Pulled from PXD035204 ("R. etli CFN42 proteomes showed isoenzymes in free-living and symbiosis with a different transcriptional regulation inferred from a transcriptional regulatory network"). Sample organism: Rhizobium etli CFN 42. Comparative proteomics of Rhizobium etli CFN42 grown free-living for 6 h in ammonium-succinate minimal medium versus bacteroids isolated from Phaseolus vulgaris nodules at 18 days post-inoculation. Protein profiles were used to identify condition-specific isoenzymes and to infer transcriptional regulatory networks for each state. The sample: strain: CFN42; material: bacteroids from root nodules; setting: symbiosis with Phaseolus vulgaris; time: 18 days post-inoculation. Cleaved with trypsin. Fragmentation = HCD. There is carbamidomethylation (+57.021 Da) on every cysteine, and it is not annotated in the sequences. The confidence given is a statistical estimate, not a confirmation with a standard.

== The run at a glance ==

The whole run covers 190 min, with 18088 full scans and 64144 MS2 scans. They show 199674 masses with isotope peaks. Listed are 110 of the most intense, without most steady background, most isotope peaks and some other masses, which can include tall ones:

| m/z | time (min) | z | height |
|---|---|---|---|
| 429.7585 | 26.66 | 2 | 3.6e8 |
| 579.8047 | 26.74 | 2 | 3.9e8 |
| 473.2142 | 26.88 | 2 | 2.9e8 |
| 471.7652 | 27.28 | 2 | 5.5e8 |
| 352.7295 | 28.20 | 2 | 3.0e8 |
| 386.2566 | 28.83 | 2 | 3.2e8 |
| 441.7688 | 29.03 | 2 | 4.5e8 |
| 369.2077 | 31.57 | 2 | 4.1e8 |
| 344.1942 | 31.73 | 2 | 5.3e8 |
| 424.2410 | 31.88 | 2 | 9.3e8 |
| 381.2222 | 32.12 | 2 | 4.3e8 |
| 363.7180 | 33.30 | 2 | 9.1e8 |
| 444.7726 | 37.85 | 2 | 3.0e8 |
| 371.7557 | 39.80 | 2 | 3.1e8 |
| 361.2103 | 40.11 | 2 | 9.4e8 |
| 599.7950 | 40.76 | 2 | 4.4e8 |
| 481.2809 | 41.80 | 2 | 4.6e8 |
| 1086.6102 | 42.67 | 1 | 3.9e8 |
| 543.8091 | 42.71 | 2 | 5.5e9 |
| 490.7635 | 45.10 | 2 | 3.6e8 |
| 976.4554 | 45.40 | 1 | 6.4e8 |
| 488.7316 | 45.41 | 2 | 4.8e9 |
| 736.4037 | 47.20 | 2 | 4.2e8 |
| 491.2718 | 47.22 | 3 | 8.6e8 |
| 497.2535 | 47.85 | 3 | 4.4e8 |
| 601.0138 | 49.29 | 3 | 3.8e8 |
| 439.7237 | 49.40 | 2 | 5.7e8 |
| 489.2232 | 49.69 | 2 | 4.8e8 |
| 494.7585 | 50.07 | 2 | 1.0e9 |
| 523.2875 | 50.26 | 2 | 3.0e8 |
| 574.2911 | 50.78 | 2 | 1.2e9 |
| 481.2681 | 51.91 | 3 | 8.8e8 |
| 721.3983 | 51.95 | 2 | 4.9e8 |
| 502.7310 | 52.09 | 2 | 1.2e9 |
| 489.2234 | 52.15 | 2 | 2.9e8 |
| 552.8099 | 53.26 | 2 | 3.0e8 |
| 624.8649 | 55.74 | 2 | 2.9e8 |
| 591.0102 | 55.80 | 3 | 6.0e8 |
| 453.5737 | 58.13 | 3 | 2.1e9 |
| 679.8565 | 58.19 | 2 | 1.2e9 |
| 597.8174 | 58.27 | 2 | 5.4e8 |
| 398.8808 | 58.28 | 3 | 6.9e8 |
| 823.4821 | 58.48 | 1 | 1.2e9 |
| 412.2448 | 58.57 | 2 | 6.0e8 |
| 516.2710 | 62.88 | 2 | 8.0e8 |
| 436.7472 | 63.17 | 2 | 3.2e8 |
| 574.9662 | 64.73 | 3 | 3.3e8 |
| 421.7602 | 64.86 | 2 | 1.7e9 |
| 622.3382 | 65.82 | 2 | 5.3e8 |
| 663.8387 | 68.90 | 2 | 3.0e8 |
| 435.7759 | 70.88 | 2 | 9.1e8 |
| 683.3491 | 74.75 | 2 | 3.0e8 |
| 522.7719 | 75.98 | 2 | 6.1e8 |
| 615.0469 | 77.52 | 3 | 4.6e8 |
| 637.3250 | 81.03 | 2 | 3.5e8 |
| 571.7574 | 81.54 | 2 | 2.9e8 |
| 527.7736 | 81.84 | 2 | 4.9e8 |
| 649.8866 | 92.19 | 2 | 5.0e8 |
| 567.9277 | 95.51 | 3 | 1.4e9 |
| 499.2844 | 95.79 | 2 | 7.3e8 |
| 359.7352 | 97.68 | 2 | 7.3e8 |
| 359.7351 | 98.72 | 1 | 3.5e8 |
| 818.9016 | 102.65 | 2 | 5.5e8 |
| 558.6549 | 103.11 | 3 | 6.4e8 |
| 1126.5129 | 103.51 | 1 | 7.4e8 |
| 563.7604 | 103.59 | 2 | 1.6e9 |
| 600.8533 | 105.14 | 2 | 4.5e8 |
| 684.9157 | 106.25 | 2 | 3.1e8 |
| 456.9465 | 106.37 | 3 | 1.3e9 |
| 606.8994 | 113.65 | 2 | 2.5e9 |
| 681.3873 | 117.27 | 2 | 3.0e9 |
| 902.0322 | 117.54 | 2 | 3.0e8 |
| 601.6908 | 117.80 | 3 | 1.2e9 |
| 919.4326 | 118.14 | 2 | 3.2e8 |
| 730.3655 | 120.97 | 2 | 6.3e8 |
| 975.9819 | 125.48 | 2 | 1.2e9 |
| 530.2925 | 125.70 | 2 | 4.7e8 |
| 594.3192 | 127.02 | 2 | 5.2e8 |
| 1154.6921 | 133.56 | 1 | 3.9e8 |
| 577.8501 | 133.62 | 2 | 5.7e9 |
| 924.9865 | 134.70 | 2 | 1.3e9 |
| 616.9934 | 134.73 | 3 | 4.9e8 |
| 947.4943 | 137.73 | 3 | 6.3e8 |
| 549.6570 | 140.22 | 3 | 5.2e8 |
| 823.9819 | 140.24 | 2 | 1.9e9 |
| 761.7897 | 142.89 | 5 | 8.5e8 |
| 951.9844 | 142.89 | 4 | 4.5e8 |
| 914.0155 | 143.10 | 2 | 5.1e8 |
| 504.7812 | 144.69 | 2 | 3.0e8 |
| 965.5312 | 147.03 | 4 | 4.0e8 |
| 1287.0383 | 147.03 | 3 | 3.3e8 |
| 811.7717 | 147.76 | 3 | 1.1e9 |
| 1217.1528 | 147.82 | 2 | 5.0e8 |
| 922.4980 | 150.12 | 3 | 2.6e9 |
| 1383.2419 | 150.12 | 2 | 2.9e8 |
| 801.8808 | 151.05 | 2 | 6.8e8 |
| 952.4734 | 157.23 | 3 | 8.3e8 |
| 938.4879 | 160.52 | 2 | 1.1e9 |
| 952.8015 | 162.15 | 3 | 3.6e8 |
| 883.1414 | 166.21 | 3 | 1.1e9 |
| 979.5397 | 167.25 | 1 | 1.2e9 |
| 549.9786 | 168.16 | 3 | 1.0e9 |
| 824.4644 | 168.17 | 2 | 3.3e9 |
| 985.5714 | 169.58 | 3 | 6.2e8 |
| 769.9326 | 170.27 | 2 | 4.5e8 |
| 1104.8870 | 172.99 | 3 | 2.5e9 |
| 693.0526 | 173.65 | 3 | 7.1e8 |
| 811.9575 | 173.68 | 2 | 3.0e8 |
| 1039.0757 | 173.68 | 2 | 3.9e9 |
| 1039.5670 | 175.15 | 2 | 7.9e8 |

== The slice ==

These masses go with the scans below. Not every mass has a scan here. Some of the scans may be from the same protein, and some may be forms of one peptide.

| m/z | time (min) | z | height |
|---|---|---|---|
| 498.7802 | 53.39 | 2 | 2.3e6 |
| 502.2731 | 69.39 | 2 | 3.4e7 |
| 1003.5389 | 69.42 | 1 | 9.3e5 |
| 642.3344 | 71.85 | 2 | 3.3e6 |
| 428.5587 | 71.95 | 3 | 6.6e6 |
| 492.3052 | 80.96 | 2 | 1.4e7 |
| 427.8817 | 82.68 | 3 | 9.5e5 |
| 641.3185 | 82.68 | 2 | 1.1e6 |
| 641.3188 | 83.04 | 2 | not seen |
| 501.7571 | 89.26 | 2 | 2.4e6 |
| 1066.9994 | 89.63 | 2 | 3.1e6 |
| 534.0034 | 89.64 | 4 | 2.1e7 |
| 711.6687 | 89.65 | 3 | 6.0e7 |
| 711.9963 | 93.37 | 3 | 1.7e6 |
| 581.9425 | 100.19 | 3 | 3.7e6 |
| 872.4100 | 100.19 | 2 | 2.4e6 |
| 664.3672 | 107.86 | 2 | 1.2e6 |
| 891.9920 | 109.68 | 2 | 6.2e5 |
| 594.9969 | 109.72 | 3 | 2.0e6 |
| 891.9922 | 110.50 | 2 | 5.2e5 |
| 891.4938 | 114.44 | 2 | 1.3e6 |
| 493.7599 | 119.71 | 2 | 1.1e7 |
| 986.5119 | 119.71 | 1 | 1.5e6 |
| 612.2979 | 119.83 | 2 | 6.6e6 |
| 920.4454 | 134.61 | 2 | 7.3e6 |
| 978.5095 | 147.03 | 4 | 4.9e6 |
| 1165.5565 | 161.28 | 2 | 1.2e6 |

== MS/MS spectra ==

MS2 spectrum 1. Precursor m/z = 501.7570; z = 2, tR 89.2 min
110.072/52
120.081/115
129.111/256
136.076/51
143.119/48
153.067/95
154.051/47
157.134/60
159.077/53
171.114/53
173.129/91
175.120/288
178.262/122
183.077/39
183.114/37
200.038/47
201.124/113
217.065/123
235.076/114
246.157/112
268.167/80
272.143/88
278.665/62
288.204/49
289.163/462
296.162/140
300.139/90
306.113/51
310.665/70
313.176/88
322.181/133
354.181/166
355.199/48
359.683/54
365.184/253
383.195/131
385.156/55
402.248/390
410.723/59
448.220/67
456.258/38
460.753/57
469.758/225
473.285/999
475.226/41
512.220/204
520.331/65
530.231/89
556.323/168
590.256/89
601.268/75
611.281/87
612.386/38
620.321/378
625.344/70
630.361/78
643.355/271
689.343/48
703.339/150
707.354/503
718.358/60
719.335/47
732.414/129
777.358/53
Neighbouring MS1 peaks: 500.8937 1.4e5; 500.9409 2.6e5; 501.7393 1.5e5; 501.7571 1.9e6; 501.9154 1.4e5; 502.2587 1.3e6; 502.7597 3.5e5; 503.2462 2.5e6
Identified fragments: {"175.120": "y1 +R", "289.163": "y2 +N", "402.248": "y3 +I", "473.285": "y4 +A", "620.321": "y5 +M[Oxidation]", "310.665": "y5^2", "707.354": "y6 +S", "354.181": "y6^2", "410.723": "y7^2 +L", "183.077": "b2 +[Gln->pyro-Glu]-QA", "296.162": "b3 +L", "383.195": "b4 +S", "530.231": "b5 +M[Oxidation]", "601.268": "b6 +A", "456.258": "y4-NH3", "556.323": "y5-CH4SO", "278.665": "y5-CH4SO^2", "643.355": "y6-CH4SO", "689.343": "y6-H2O", "322.181": "y6-CH4SO^2", "365.184": "b4-H2O", "512.220": "b5-H2O", "268.167": "a3", "355.199": "a4", "469.758": "precursor-CH4SO^2", "173.129": "internal-LS-CO", "183.114": "internal-LS-H2O", "201.124": "internal-LS", "217.065": "internal-SM[Oxidation]-H2O", "235.076": "internal-SM[Oxidation]", "306.113": "internal-SM[Oxidation]A"}
Proposed sequence: [Gln->pyro-Glu]-QALSM[Oxidation]AINR [99%]

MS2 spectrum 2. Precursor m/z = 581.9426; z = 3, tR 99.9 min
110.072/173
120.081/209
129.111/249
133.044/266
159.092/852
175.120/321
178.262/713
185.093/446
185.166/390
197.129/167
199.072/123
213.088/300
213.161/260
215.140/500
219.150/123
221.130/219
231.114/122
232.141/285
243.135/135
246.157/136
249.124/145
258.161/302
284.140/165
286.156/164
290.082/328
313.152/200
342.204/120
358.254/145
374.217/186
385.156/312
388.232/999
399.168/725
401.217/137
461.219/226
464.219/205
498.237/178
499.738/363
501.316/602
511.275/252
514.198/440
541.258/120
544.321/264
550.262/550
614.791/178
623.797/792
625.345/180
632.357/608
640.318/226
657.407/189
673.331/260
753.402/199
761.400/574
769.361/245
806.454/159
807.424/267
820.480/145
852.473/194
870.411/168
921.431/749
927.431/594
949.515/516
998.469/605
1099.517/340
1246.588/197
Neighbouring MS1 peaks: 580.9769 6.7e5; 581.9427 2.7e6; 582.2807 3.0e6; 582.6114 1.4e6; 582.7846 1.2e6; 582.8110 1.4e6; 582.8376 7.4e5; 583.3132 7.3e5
Identified fragments: {"175.120": "y1 +R", "246.157": "y2 +A", "374.217": "y3 +Q", "511.275": "y4 +H", "640.318": "y5 +E", "769.361": "y6 +E", "870.411": "y7 +T", "927.431": "y8 +G", "464.219": "y8^2", "998.469": "y9 +A", "499.738": "y9^2", "1099.517": "y10 +T", "550.262": "y10^2", "1246.588": "y11 +F", "623.797": "y11^2", "673.331": "y12^2 +V", "213.088": "b2 +DP", "399.168": "b3 +W", "498.237": "b4 +V", "541.258": "y10-H2O^2", "614.791": "y11-H2O^2", "185.093": "a2", "221.130": "internal-FT-CO", "231.114": "internal-FT-H2O", "249.124": "internal-FT", "258.161": "internal-WV-CO", "284.140": "internal-PW", "286.156": "internal-WV", "110.072": "immonium H", "120.081": "immonium F", "159.092": "immonium W"}
Proposed sequence: DPWVFTAGTEEHQAR [99%]

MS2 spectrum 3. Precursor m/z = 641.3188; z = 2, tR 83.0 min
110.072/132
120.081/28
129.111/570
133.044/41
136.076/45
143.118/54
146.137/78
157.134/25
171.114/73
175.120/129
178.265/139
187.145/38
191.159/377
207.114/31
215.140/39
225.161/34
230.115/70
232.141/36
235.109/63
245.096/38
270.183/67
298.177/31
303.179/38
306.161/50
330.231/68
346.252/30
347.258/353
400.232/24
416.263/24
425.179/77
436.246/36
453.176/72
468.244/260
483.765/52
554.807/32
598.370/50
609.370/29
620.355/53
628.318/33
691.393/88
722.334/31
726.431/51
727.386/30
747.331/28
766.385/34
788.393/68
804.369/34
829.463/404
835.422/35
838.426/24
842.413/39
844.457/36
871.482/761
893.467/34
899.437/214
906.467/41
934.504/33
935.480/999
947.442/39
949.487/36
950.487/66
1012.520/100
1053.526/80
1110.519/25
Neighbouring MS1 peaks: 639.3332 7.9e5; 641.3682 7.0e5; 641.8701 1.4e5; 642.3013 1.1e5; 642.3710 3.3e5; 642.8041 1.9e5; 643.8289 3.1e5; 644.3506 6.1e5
Identified fragments: {"175.120": "y1 +R", "306.161": "y2 +M", "829.463": "y7", "483.765": "y8^2 +H", "453.176": "b4", "425.179": "a4", "110.072": "immonium H"}
Proposed sequence: DEAHPLLAEMR [90%]

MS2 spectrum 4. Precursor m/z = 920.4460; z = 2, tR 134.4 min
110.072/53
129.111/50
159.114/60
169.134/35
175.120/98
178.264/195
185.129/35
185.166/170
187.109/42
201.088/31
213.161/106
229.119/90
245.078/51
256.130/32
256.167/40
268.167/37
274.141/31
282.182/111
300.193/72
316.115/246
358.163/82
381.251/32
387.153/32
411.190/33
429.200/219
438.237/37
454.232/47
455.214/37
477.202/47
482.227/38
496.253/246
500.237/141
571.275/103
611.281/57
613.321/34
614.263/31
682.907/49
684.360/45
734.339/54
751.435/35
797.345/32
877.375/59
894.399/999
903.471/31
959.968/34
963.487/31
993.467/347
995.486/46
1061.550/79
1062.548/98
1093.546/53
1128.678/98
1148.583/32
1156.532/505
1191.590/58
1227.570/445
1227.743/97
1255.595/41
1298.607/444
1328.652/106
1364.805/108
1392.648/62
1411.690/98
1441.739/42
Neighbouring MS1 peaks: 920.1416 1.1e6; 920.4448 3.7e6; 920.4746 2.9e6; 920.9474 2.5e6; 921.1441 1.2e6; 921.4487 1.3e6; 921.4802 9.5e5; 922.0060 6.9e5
Identified fragments: {"175.120": "y1 +R", "496.253": "y4 +GYT", "611.281": "y5 +D", "797.345": "y7 +GE", "894.399": "y8 +P", "993.467": "y9 +V", "1156.532": "y10 +Y", "1227.570": "y11 +A", "1298.607": "y12 +A", "1411.690": "y13 +L", "229.119": "b2 +ID", "358.163": "b3 +E", "429.200": "b4 +A", "613.321": "b6 +LA", "684.360": "b7 +A", "877.375": "y8-NH3", "411.190": "b4-H2O", "185.129": "internal-AL", "201.088": "internal-EA", "245.078": "internal-DE", "256.167": "internal-ALA", "316.115": "internal-DEA"}
Proposed sequence: IDEALAAYVPGEDGYTR [99%]

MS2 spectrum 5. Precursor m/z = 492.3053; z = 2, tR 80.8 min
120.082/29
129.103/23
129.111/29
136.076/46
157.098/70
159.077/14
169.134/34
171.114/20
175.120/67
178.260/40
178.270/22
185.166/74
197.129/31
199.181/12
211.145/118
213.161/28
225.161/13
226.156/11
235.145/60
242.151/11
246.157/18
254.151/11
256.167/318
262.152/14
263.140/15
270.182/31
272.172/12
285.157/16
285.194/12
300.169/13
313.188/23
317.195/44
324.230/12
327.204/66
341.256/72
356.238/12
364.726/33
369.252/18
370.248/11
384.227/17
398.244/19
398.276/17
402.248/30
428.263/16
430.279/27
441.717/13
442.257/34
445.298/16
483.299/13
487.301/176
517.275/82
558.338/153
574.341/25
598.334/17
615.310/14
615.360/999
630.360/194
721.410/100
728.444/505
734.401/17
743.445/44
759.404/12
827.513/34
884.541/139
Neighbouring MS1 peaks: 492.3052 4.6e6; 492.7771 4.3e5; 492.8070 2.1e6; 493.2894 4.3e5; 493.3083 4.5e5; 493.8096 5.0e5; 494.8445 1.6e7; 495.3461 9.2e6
Identified fragments: {"175.120": "y1 +R", "246.157": "y2 +A", "317.195": "y3 +A", "430.279": "y4 +I", "487.301": "y5 +G", "558.338": "y6 +A", "615.360": "y7 +G", "728.444": "y8 +I", "364.726": "y8^2", "827.513": "y9 +V", "884.541": "y10 +G", "157.098": "b2 +VG", "256.167": "b3 +V", "369.252": "b4 +I", "300.169": "y3-NH3", "598.334": "y7-NH3", "129.103": "a2", "341.256": "a4", "483.299": "precursor-H2O^2", "171.114": "internal-IG", "185.166": "internal-VI-CO", "213.161": "internal-VI", "242.151": "internal-IGA", "270.182": "internal-GVI", "313.188": "internal-AGIA", "327.204": "internal-GVIG"}
Proposed sequence: VGVIGAGIAAR [99%]

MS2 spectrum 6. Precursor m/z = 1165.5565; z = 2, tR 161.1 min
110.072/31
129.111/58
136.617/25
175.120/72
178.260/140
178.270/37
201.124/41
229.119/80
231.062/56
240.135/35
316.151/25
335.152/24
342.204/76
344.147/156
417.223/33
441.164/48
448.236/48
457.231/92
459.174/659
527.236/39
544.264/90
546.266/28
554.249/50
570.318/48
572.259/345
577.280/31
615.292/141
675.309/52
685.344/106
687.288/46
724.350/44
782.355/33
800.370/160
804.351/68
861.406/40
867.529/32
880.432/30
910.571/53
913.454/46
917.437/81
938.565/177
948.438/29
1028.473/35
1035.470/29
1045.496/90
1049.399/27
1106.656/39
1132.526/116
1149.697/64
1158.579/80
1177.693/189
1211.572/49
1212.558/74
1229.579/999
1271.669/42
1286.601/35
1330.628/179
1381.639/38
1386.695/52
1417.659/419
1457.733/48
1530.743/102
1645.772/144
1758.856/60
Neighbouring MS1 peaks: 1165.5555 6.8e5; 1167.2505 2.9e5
Identified fragments: {"175.120": "y1 +R", "335.152": "y2 +C", "448.236": "y3 +L", "577.280": "y4 +E", "724.350": "y5 +F", "861.406": "y6 +H", "948.438": "y7 +S", "1035.470": "y8 +S", "1132.526": "y9 +P", "1229.579": "y10 +P", "615.292": "y10^2", "1330.628": "y11 +T", "1417.659": "y12 +S", "1530.743": "y13 +I", "1645.772": "y14 +D", "1758.856": "y15 +I", "231.062": "b2 +DD", "344.147": "b3 +L", "459.174": "b4 +D", "572.259": "b5 +I", "685.344": "b6 +I", "800.370": "b7 +D", "913.454": "b8 +I", "1211.572": "y10-H2O", "1212.558": "y10-NH3", "441.164": "b4-H2O", "554.249": "b5-H2O", "782.355": "b7-H2O", "316.151": "a3", "544.264": "a5", "201.124": "internal-IS", "229.119": "internal-DL", "342.204": "internal-LDI", "457.231": "internal-DLDI", "110.072": "immonium H"}
Proposed sequence: DDLDIIDISTPPSSHFELCR [99%]

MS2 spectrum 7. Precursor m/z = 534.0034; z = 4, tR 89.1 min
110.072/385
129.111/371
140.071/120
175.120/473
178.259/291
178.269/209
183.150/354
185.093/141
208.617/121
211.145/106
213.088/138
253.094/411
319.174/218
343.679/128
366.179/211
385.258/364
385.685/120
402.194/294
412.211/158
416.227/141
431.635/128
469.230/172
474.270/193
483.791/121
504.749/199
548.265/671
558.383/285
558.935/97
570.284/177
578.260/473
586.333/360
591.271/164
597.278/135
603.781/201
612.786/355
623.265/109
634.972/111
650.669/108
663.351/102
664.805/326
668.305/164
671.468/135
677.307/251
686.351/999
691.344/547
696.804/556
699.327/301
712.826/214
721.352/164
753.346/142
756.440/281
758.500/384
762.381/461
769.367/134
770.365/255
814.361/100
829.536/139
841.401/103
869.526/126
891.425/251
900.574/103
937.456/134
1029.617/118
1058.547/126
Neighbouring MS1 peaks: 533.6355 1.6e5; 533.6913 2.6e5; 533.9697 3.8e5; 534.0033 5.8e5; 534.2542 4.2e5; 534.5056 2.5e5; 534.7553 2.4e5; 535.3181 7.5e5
Identified fragments: {"175.120": "y1 +R", "474.270": "y4 +LAD", "686.351": "y6 +PD", "343.679": "y6^2", "412.211": "y7^2 +H", "937.456": "y8 +N", "469.230": "y8^2", "504.749": "y9^2 +A", "548.265": "y10^2 +S", "612.786": "y11^2 +E", "677.307": "y12^2 +E", "712.826": "y13^2 +A", "769.367": "y14^2 +L", "558.935": "y15^3 +H", "597.278": "y16^3 +D", "634.972": "y17^3 +L", "603.781": "y11-H2O^2", "668.305": "y12-H2O^2", "213.088": "b2-H2O", "578.260": "b5-H2O", "691.344": "b6-H2O", "762.381": "b7-H2O", "891.425": "b8-H2O", "253.094": "internal-DH", "366.179": "internal-LDH", "110.072": "immonium H"}
Proposed sequence: ETLDHLAEESANHPDLADR [99%]

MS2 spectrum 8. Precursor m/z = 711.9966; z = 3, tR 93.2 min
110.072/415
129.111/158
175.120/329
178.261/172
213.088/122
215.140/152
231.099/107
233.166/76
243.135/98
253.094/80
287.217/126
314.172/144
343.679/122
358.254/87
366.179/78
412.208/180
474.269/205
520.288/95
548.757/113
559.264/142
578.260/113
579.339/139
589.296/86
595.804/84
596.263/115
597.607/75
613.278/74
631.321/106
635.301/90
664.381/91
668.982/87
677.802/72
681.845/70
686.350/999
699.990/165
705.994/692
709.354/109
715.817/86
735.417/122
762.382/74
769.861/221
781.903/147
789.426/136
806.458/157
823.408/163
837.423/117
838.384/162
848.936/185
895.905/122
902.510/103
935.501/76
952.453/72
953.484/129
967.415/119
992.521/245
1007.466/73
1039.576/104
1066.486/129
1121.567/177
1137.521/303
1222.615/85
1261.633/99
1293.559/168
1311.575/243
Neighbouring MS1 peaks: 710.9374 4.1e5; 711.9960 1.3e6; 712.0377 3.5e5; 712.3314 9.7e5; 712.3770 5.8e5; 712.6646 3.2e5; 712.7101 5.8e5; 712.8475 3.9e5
Compared with scan 7, this peptide measures about 0.98 Da heavier. The peaks in common include that scan's y1, y4, y6, y6^2 and y7^2. Shifted by that mass, divided by the ion's charge: scan 7's y10^2 to 548.757, y11^2 to 613.278, y12^2 to 677.802, y14^2 to 769.861, y16^3 to 597.607.
Identified fragments: {"175.120": "y1 +R", "474.269": "y4 +LAD", "589.296": "y5 +D", "686.350": "y6 +P", "343.679": "y6^2", "823.408": "y7 +H", "412.208": "y7^2", "548.757": "y10^2 +SAN[Deamidated]", "613.278": "y11^2 +E", "677.802": "y12^2 +E", "769.861": "y14^2 +LA", "838.384": "y15^2 +H", "895.905": "y16^2 +D", "597.607": "y16^3", "952.453": "y17^2 +L", "635.301": "y17^3", "668.982": "y18^3 +T", "231.099": "b2 +ET", "709.354": "b6", "1311.575": "b12", "213.088": "b2-H2O", "578.260": "b5-H2O", "762.382": "b7-H2O", "1293.559": "b12-H2O", "715.817": "b13-H2O^2", "705.994": "precursor-H2O^3", "215.140": "internal-TL", "253.094": "internal-DH", "314.172": "internal-LAE", "366.179": "internal-LDH", "110.072": "immonium H"}
Proposed sequence: ETLDHLAEESAN[Deamidated]HPDLADR [95%]

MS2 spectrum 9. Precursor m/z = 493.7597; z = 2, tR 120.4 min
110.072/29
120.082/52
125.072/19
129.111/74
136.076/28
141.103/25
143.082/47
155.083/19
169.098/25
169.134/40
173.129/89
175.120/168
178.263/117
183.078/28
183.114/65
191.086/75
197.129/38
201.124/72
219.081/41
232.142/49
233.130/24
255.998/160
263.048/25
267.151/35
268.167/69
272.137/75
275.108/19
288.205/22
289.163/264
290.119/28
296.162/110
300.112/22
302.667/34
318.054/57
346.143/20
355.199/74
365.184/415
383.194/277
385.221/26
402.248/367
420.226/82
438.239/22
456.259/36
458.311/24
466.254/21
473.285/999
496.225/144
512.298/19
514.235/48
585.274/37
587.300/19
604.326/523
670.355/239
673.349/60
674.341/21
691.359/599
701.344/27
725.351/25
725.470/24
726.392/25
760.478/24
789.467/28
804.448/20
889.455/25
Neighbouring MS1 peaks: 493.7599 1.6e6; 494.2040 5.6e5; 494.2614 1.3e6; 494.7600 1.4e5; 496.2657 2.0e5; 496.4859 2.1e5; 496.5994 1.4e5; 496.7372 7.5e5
Against scan 1, the neutral mass is about 15.99 Da lighter. The peaks in common include scan 1's b2, b3, b4, y1, y2, y3 and y4. Moved by the same mass, divided by the ion's charge: that scan's b5 to 514.235, b6 to 585.274, y5 to 604.326, y5^2 to 302.667, y6 to 691.359.
Identified fragments: {"175.120": "y1 +R", "289.163": "y2 +N", "402.248": "y3 +I", "473.285": "y4 +A", "604.326": "y5 +M", "302.667": "y5^2", "691.359": "y6 +S", "804.448": "y7 +L", "183.078": "b2 +[Gln->pyro-Glu]-QA", "296.162": "b3 +L", "383.194": "b4 +S", "514.235": "b5 +M", "585.274": "b6 +A", "272.137": "y2-NH3", "385.221": "y3-NH3", "456.259": "y4-NH3", "587.300": "y5-NH3", "673.349": "y6-H2O", "365.184": "b4-H2O", "496.225": "b5-H2O", "155.083": "a2", "268.167": "a3", "355.199": "a4", "173.129": "internal-LS-CO", "183.114": "internal-LS-H2O", "191.086": "internal-SM-CO", "201.124": "internal-LS", "219.081": "internal-SM", "290.119": "internal-SMA"}
Proposed sequence: [Gln->pyro-Glu]-QALSMAINR [99%]

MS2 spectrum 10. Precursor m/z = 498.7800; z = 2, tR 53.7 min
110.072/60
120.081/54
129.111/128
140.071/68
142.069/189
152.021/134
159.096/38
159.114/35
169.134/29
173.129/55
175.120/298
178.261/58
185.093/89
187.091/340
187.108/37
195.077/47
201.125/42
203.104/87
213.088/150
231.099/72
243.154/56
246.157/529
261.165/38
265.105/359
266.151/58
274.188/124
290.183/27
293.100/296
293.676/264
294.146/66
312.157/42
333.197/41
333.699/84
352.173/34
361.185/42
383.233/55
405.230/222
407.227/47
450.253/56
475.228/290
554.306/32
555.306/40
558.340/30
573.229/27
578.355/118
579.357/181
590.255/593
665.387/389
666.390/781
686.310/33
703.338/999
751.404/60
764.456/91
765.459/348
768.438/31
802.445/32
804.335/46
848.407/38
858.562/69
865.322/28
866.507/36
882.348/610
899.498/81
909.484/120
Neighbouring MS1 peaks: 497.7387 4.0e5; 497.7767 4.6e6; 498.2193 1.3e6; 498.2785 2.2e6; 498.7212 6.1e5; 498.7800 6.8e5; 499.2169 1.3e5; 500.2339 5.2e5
Identified fragments: {"175.120": "y1 +R", "246.157": "y2 +A", "361.185": "y3 +D", "802.445": "y7", "899.498": "y8 +P", "450.253": "y8^2", "751.404": "b7"}
Proposed sequence: PPVTLQDAR [50%] / none of these [50%]

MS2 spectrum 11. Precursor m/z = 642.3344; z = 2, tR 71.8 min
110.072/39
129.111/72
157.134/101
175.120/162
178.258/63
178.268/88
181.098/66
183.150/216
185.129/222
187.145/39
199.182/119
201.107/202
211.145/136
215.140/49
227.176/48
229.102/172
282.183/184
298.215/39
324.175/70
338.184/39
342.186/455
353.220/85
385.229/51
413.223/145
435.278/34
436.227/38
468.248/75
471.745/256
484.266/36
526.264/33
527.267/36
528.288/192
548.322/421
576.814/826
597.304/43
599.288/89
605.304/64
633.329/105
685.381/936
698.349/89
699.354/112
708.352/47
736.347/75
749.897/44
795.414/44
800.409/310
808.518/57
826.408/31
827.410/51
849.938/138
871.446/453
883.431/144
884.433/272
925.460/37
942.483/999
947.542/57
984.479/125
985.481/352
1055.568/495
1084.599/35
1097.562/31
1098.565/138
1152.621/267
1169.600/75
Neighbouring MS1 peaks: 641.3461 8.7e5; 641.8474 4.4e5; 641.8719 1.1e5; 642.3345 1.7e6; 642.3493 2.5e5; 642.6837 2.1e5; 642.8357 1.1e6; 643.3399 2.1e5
Identified fragments: {"175.120": "y1 +R", "338.184": "y2 +Y", "548.322": "y4 +PL", "685.381": "y5 +H", "800.409": "y6 +D", "871.446": "y7 +A", "436.227": "y7^2", "942.483": "y8 +A", "471.745": "y8^2", "1055.568": "y9 +I", "528.288": "y9^2", "1152.621": "y10 +P", "576.814": "y10^2", "229.102": "b2 +MP", "342.186": "b3 +I", "413.223": "b4 +A", "484.266": "b5 +A", "599.288": "b6 +D", "736.347": "b7 +H", "925.460": "y8-NH3", "324.175": "b3-H2O", "201.107": "a2", "385.229": "a4", "708.352": "a7", "633.329": "precursor-H2O^2", "183.150": "internal-PI-CO", "211.145": "internal-PI", "282.183": "internal-PIA", "353.220": "internal-PIAA", "468.248": "internal-PIAAD", "605.304": "internal-PIAADH", "110.072": "immonium H"}
Proposed sequence: MPIAADHPLYR [99%]
Probably mixed in: IALTGQTASYTR (2+, m/z 641.35): b2 185.129, b3 298.215, y4 526.264, y5 597.304, y6 698.349, y7 826.408, y8 883.431, y9 984.479, y10 1097.562

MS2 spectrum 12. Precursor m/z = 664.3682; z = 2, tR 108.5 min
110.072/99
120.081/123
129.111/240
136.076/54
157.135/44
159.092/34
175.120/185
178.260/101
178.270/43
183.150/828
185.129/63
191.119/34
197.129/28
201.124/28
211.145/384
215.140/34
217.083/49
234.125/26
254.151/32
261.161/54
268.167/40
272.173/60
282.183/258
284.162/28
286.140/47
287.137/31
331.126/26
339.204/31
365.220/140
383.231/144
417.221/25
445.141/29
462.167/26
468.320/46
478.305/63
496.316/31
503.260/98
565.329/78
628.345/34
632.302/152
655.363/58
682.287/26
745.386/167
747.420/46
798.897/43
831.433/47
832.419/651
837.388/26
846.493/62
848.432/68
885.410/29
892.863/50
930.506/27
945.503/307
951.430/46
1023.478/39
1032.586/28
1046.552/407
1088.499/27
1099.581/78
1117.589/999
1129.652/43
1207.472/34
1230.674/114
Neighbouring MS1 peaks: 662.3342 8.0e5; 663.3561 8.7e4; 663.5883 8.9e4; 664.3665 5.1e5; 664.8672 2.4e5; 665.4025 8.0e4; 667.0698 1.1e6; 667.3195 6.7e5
Identified fragments: {"175.120": "y1 +R", "503.260": "y4 +AQE", "632.302": "y5 +E", "745.386": "y6 +I", "832.419": "y7 +S", "945.503": "y8 +L", "1046.552": "y9 +T", "1117.589": "y10 +A", "1230.674": "y11 +I", "211.145": "b2 +PI", "282.183": "b3 +A", "383.231": "b4 +T", "496.316": "b5 +L", "287.137": "y2-NH3", "1099.581": "y10-H2O", "365.220": "b4-H2O", "478.305": "b5-H2O", "183.150": "a2", "468.320": "a5", "655.363": "precursor-H2O^2", "157.135": "internal-IA-CO", "185.129": "internal-IA", "197.129": "internal-TL-H2O", "201.124": "internal-LS", "215.140": "internal-TL"}
Proposed sequence: PIATLSIEAQER [99%]

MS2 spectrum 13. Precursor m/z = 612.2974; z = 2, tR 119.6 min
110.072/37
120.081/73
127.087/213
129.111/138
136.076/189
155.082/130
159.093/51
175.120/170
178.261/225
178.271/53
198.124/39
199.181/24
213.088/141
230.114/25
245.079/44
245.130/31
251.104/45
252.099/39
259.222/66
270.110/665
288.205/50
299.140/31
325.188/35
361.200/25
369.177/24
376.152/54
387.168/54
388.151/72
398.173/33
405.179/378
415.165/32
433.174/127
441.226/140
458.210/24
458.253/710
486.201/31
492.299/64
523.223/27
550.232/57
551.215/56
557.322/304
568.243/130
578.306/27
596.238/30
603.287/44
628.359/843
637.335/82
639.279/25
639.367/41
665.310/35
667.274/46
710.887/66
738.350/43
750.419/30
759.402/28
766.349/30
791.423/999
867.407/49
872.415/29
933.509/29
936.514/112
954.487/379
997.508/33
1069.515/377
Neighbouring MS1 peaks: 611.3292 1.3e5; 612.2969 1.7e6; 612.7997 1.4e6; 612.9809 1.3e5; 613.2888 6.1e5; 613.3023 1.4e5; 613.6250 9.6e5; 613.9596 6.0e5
Identified fragments: {"175.120": "y1 +R", "361.200": "y2 +W", "458.253": "y3 +P", "557.322": "y4 +V", "628.359": "y5 +A", "791.423": "y6 +Y", "954.487": "y7 +Y", "1069.515": "y8 +D", "155.082": "b2 +GP", "270.110": "b3 +D", "433.174": "b4 +Y", "596.238": "b5 +Y", "667.274": "b6 +A", "766.349": "b7 +V", "441.226": "y3-NH3", "252.099": "b3-H2O", "415.165": "b4-H2O", "127.087": "a2", "405.179": "a4", "568.243": "a5", "639.279": "a6", "738.350": "a7", "603.287": "precursor-H2O^2", "213.088": "internal-PD", "376.152": "internal-PDY", "398.173": "internal-YYA", "136.076": "immonium Y", "159.093": "immonium W"}
Proposed sequence: GPDYYAVPWR [99%]

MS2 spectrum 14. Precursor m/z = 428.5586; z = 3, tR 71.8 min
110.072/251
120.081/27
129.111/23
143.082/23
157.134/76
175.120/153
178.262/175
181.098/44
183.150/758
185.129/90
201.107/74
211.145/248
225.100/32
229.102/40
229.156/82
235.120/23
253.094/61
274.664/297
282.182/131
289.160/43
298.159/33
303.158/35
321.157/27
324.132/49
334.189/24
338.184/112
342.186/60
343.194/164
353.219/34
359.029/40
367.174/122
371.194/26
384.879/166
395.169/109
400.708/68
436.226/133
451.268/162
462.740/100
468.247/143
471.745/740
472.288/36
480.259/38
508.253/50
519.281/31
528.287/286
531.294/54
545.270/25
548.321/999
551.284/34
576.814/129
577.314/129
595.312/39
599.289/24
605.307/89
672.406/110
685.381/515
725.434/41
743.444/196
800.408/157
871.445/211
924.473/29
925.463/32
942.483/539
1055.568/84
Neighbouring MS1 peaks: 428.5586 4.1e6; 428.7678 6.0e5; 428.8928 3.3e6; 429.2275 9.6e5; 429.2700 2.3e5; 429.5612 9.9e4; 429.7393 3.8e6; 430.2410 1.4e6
The same neutral mass as scan 11, at another charge and at about the same time. Recurring here: that scan's y6, y7, y7^2, y8, y8^2, y9, y9^2 and y10^2.
Identified fragments: {"175.120": "y1 +R", "338.184": "y2 +Y", "451.268": "y3 +L", "548.321": "y4 +P", "274.664": "y4^2", "685.381": "y5 +H", "343.194": "y5^2", "800.408": "y6 +D", "400.708": "y6^2", "871.445": "y7 +A", "436.226": "y7^2", "942.483": "y8 +A", "471.745": "y8^2", "1055.568": "y9 +I", "528.287": "y9^2", "576.814": "y10^2 +P", "384.879": "y10^3", "229.102": "b2 +MP", "342.186": "b3 +I", "599.289": "b6 +AAD", "321.157": "y2-NH3", "531.294": "y4-NH3", "924.473": "y8-H2O", "925.463": "y8-NH3", "462.740": "y8-H2O^2", "519.281": "y9-H2O^2", "201.107": "a2", "143.082": "internal-AA", "157.134": "internal-IA-CO", "183.150": "internal-PI-CO", "185.129": "internal-IA", "211.145": "internal-PI", "225.100": "internal-DH-CO", "235.120": "internal-HP", "253.094": "internal-DH", "282.182": "internal-PIA", "324.132": "internal-ADH", "353.219": "internal-PIAA", "371.194": "internal-IAAD", "395.169": "internal-AADH", "468.247": "internal-PIAAD", "605.307": "internal-PIAADH", "110.072": "immonium H", "577.314": "y10^2 M+1"}
Proposed sequence: MPIAADHPLYR [99%]

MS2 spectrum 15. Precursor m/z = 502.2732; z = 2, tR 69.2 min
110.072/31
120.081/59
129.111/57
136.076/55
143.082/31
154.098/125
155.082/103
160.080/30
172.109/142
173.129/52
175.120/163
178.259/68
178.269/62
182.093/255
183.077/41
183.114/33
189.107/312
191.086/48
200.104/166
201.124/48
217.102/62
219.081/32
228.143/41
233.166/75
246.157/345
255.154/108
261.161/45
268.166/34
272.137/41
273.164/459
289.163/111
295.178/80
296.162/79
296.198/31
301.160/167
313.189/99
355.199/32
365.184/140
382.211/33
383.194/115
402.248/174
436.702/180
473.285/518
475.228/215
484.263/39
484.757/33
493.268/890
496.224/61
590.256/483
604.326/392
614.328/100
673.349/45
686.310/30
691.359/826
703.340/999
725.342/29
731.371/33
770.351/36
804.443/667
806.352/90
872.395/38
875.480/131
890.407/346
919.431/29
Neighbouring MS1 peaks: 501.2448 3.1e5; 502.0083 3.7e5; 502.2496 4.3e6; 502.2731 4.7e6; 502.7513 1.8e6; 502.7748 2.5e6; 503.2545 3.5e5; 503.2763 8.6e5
Relative to scan 9, the neutral mass is about 17.03 Da heavier. The peaks in common include scan 9's y1, y2, y3, y4, y5, y6 and y7. Shifted by that mass: scan 9's b2 to 200.104, b3 to 313.189.
Identified fragments: {"175.120": "y1 +R", "289.163": "y2 +N", "402.248": "y3 +I", "473.285": "y4 +A", "604.326": "y5 +M", "691.359": "y6 +S", "804.443": "y7 +L", "875.480": "y8 +A", "200.104": "b2 +QA", "313.189": "b3 +L", "272.137": "y2-NH3", "673.349": "y6-H2O", "182.093": "b2-H2O", "183.077": "b2-NH3", "295.178": "b3-H2O", "296.162": "b3-NH3", "382.211": "b4-H2O", "383.194": "b4-NH3", "172.109": "a2", "493.268": "precursor-H2O^2", "173.129": "internal-LS-CO", "183.114": "internal-LS-H2O", "191.086": "internal-SM-CO", "201.124": "internal-LS", "219.081": "internal-SM"}
Proposed sequence: QALSMAINR [99%]

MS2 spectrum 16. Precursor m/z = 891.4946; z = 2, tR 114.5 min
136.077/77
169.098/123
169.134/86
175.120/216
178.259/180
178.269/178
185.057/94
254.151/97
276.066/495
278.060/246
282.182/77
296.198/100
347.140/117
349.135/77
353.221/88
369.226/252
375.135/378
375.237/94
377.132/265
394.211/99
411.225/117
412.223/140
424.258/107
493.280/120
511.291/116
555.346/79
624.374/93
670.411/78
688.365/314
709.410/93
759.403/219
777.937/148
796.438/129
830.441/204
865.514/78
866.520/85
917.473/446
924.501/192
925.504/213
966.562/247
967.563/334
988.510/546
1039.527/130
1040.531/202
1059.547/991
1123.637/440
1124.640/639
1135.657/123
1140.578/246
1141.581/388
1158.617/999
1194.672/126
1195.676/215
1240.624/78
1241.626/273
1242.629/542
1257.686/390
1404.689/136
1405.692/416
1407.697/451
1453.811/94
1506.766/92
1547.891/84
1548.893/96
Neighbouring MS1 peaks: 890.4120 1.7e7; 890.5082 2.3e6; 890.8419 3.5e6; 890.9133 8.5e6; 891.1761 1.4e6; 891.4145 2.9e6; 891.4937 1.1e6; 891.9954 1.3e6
Identified fragments: {"175.120": "y1 +R", "688.365": "y6", "759.403": "y7 +A", "830.441": "y8 +A", "917.473": "y9 +S", "988.510": "y10 +A", "1059.547": "y11 +A", "1158.617": "y12 +V", "1257.686": "y13 +V", "1453.811": "y15 +PV", "624.374": "b7", "865.514": "b10 +VAA", "1141.581": "y12-NH3", "254.151": "b3-H2O", "296.198": "internal-PVV", "353.221": "internal-GPVV", "866.520": "b10 M+1"}
Proposed sequence: ISAGPVVVAASAAPETVSR [99%]

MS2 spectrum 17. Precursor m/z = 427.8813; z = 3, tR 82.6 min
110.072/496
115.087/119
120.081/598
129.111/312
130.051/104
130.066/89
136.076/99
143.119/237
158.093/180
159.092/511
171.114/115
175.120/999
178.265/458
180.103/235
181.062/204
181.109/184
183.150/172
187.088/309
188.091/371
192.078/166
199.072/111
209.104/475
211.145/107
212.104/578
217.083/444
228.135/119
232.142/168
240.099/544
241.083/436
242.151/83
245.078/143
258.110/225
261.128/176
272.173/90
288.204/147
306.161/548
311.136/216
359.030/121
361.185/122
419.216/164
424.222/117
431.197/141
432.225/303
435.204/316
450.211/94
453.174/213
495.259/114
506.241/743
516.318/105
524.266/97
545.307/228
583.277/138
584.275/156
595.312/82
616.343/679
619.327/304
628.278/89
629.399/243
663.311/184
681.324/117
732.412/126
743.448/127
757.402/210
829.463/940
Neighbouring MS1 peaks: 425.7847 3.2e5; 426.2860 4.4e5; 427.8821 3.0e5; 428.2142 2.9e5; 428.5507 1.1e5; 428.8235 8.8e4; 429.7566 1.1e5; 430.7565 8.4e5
The same neutral mass as scan 3, in a different charge state and at about the same time. Shared peaks include scan 3's b4, y1, y2 and y7.
Identified fragments: {"175.120": "y1 +R", "306.161": "y2 +M", "435.204": "y3 +E", "506.241": "y4 +A", "619.327": "y5 +L", "732.412": "y6 +L", "829.463": "y7 +P", "245.078": "b2 +DE", "453.174": "b4 +AH", "663.311": "b6 +PL", "424.222": "b8^2 +LA", "158.093": "y1-NH3", "217.083": "a2", "110.072": "immonium H"}
Proposed sequence: DEAHPLLAEMR [99%]

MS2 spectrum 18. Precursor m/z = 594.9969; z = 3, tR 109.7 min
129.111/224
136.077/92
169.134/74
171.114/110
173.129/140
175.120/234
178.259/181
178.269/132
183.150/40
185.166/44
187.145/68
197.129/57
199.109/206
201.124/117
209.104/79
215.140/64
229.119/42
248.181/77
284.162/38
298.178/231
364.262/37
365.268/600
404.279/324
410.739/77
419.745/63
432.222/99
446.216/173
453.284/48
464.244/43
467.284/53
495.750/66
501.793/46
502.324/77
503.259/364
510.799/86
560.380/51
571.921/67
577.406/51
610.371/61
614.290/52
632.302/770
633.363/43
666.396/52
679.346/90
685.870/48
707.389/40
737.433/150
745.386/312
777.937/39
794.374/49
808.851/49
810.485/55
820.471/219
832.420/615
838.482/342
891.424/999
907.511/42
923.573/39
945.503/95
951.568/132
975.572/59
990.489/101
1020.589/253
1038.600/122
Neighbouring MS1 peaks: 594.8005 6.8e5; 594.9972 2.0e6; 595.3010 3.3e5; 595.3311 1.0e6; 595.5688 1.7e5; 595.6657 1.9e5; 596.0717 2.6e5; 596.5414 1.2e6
Relative to scan 12, this peptide measures about 455.25 Da heavier. The peaks in common include that scan's y1, y4, y5, y6, y7 and y8. Moved by the same mass: that scan's b2 to 666.396 (b6 here), b3 to 737.433 (b7 here), b4 to 838.482 (b8 here), b5 to 951.568 (b9 here).
Identified fragments: {"175.120": "y1 +R", "432.222": "y3 +QE", "503.259": "y4 +A", "632.302": "y5 +E", "745.386": "y6 +I", "832.420": "y7 +S", "945.503": "y8 +L", "777.937": "y14^2", "229.119": "b2 +LD", "666.396": "b6", "737.433": "b7 +A", "838.482": "b8 +T", "419.745": "b8^2", "951.568": "b9 +L", "1038.600": "b10 +S", "614.290": "y5-H2O", "820.471": "b8-H2O", "410.739": "b8-H2O^2", "467.284": "b9-H2O^2", "1020.589": "b10-H2O", "510.799": "b10-H2O^2", "201.124": "a2", "810.485": "a8", "923.573": "a9", "187.145": "internal-TL-CO", "197.129": "internal-TL-H2O", "215.140": "internal-TL"}
Proposed sequence: LDARPIATLSIEAQER [99%]

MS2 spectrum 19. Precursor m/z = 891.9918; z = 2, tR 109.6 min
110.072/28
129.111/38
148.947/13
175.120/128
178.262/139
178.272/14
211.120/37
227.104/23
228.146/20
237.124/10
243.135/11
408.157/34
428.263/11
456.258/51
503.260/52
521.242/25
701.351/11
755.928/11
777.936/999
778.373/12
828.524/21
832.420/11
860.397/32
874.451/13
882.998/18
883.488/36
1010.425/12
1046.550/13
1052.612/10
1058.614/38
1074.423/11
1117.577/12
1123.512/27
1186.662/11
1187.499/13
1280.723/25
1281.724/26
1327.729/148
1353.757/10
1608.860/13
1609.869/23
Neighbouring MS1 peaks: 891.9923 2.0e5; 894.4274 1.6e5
The same neutral mass as scan 18, at another charge and at about the same time. The peaks in common include scan 18's y1, y4, y7 and y14^2.
Identified fragments: {"175.120": "y1 +R", "503.260": "y4 +AQE", "832.420": "y7 +SIE", "1046.550": "y9 +TL", "1327.729": "y12 +PIA", "777.936": "y14^2 +AR", "456.258": "b4", "1280.723": "b12", "1608.860": "b15 +AQE", "428.263": "a4", "883.488": "precursor-NH3^2", "228.146": "internal-AR", "243.135": "internal-IE", "1281.724": "b12 M+1", "1609.869": "b15 M+1"}
Proposed sequence: LDARPIATLSIEAQER [90%]

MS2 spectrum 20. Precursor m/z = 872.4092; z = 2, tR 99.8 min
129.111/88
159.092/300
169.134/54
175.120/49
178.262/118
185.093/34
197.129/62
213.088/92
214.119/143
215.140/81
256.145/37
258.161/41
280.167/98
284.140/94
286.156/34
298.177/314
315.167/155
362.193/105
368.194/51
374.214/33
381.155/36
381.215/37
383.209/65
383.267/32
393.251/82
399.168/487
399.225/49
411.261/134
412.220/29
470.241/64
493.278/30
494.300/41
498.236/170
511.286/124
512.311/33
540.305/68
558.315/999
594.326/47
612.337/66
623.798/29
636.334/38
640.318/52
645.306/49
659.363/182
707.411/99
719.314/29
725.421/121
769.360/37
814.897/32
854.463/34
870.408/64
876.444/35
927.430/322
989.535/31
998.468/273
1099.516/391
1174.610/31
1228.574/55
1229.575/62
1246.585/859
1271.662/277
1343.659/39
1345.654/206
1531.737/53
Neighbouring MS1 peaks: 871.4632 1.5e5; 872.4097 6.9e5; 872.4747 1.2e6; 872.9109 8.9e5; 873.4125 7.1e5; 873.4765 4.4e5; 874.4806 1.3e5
The same neutral mass as scan 2, at another charge and at about the same time. The peaks in common include that scan's y5, y6, y7, y8, y9, y10, y11 and y11^2.
Identified fragments: {"175.120": "y1 +R", "374.214": "y3 +QA", "640.318": "y5 +EH", "769.360": "y6 +E", "870.408": "y7 +T", "927.430": "y8 +G", "998.468": "y9 +A", "1099.516": "y10 +T", "1246.585": "y11 +F", "623.798": "y11^2", "1345.654": "y12 +V", "1531.737": "y13 +W", "814.897": "y14^2 +P", "213.088": "b2 +DP", "399.168": "b3 +W", "498.236": "b4 +V", "645.306": "b5 +F", "1228.574": "y11-H2O", "381.155": "b3-H2O", "185.093": "a2", "470.241": "a4", "256.145": "internal-PW-CO", "258.161": "internal-WV-CO", "284.140": "internal-PW", "286.156": "internal-WV", "383.209": "internal-PWV", "159.092": "immonium W", "1229.575": "y11-H2O M+1"}
Proposed sequence: DPWVFTAGTEEHQAR [99%]

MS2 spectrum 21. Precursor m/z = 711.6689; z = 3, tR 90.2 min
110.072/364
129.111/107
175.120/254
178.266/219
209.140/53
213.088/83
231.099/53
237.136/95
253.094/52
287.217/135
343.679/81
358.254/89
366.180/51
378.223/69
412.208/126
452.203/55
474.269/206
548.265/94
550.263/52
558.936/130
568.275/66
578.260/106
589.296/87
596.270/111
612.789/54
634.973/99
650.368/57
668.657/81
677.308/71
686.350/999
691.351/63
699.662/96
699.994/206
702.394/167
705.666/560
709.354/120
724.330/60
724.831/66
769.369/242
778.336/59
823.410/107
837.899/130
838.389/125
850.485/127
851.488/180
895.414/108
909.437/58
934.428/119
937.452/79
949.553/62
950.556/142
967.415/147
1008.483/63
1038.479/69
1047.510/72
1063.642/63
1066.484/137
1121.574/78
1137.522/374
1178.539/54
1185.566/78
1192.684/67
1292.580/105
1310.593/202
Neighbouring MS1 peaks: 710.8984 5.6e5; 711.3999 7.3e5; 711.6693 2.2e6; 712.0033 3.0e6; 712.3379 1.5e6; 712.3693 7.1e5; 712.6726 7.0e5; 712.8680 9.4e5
Same neutral mass as scan 7, at another charge. Shared peaks include that scan's y6^2, y7^2, y8, y10^2, y11^2, y12^2, y14^2 and y17^3.
Identified fragments: {"175.120": "y1 +R", "474.269": "y4 +LAD", "589.296": "y5 +D", "686.350": "y6 +P", "343.679": "y6^2", "823.410": "y7 +H", "412.208": "y7^2", "937.452": "y8 +N", "1008.483": "y9 +A", "548.265": "y10^2 +S", "612.789": "y11^2 +E", "677.308": "y12^2 +E", "769.369": "y14^2 +LA", "837.899": "y15^2 +H", "895.414": "y16^2 +D", "634.973": "y17^3 +L", "668.657": "y18^3 +T", "231.099": "b2 +ET", "596.270": "b5 +LDH", "709.354": "b6 +L", "909.437": "b8 +AE", "1038.479": "b9 +E", "1310.593": "b12 +SAN", "724.330": "b13^2 +H", "213.088": "b2-H2O", "578.260": "b5-H2O", "691.351": "b6-H2O", "1178.539": "b11-H2O", "1292.580": "b12-H2O", "568.275": "a5", "705.666": "precursor-H2O^3", "253.094": "internal-DH", "366.180": "internal-LDH", "110.072": "immonium H", "724.831": "b13^2 M+1"}
Proposed sequence: ETLDHLAEESANHPDLADR [99%]

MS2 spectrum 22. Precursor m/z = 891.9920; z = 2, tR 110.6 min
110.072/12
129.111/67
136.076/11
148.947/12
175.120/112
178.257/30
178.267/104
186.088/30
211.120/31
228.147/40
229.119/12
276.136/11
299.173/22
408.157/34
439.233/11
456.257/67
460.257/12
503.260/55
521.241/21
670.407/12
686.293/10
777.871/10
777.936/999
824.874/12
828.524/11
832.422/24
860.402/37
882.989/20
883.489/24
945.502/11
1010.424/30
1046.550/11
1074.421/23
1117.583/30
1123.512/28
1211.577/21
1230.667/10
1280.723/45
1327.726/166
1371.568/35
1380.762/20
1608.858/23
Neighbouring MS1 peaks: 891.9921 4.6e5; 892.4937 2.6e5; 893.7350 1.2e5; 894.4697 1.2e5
The same precursor as scan 19. Shared peaks include scan 19's b12, b15, y1, y4, y7, y9, y12 and y14^2.
Identified fragments: {"175.120": "y1 +R", "503.260": "y4 +AQE", "832.422": "y7 +SIE", "945.502": "y8 +L", "1046.550": "y9 +T", "1117.583": "y10 +A", "1230.667": "y11 +I", "1327.726": "y12 +P", "777.936": "y14^2 +AR", "229.119": "b2 +LD", "456.257": "b4 +AR", "1280.723": "b12", "1608.858": "b15 +AQE", "439.233": "b4-NH3", "882.989": "precursor-H2O^2", "228.147": "internal-AR", "883.489": "precursor-H2O^2 M+1"}
Proposed sequence: LDARPIATLSIEAQER [99%]

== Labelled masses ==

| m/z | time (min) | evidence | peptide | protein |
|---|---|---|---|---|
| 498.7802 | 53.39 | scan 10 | PPVTLQDAR (uncertain) | Probable oxidoreductase protein (Q2K282), if the peptide is right |
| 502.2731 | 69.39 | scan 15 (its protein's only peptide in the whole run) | QALSMAINR | oppA (rests on one peptide) |
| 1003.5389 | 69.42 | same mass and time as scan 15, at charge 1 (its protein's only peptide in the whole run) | QALSMAINR | oppA (rests on one peptide) |
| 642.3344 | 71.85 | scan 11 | MPIAADHPLYR | Probable oxidoreductase protein (Q2K282) |
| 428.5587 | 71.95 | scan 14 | MPIAADHPLYR | Probable oxidoreductase protein (Q2K282) |
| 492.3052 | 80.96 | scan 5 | VGVIGAGIAAR | Probable oxidoreductase protein (Q2K282) |
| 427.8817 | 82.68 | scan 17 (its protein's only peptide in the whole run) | DEAHPLLAEMR | Probable transcriptional regulator protein, MarR family (Q2K4W5) (rests on one peptide) |
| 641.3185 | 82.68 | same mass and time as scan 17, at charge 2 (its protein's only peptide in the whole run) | DEAHPLLAEMR | Probable transcriptional regulator protein, MarR family (Q2K4W5) (rests on one peptide) |
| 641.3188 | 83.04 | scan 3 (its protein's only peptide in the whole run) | DEAHPLLAEMR | Probable transcriptional regulator protein, MarR family (Q2K4W5) (rests on one peptide) |
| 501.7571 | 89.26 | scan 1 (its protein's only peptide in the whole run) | [Gln->pyro-Glu]-QALSM[Oxidation]AINR | oppA (rests on one peptide) |
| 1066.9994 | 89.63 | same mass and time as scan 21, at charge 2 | ETLDHLAEESANHPDLADR | dksA |
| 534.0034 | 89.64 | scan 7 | ETLDHLAEESANHPDLADR | dksA |
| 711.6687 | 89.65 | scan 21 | ETLDHLAEESANHPDLADR | dksA |
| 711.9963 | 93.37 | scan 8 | ETLDHLAEESAN[Deamidated]HPDLADR | dksA |
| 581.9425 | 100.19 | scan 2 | DPWVFTAGTEEHQAR | Probable oxidoreductase protein (Q2K282) |
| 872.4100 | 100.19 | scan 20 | DPWVFTAGTEEHQAR | Probable oxidoreductase protein (Q2K282) |
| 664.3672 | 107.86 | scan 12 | PIATLSIEAQER | dksA |
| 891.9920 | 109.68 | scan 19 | LDARPIATLSIEAQER | dksA |
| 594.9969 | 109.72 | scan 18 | LDARPIATLSIEAQER | dksA |
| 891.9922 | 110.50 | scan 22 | LDARPIATLSIEAQER | dksA |
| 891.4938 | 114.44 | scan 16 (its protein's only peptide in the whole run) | ISAGPVVVAASAAPETVSR | 3-oxo-tetronate kinase (Q2JYU9) (rests on one peptide) |
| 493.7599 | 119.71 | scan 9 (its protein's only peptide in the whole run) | [Gln->pyro-Glu]-QALSMAINR | oppA (rests on one peptide) |
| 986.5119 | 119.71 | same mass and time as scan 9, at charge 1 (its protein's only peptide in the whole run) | [Gln->pyro-Glu]-QALSMAINR | oppA (rests on one peptide) |
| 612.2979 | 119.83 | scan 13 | GPDYYAVPWR | Probable oxidoreductase protein (Q2K282) |
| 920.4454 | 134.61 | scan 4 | IDEALAAYVPGEDGYTR | Probable oxidoreductase protein (Q2K282) |
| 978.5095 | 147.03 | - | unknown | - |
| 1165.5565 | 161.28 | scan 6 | DDLDIIDISTPPSSHFELCR | Probable oxidoreductase protein (Q2K282) |

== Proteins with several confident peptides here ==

- Scans 2, 4, 5, 6, 11, 13, 14 and 20: 6 peptides of Probable oxidoreductase protein (RHE_PB00154, Q2K282). These scans cover residues 7-17, 65-84, 160-169, 266-297 and 341-351 of its 355 residues. Scan 10 may belong here too.
- Scans 7, 8, 12, 18, 19, 21 and 22: 3 peptides of RNA polymerase-binding transcription factor DksA (dksA, Q2K7S7). These scans cover residues 51-69 and 120-135 of its 146 residues.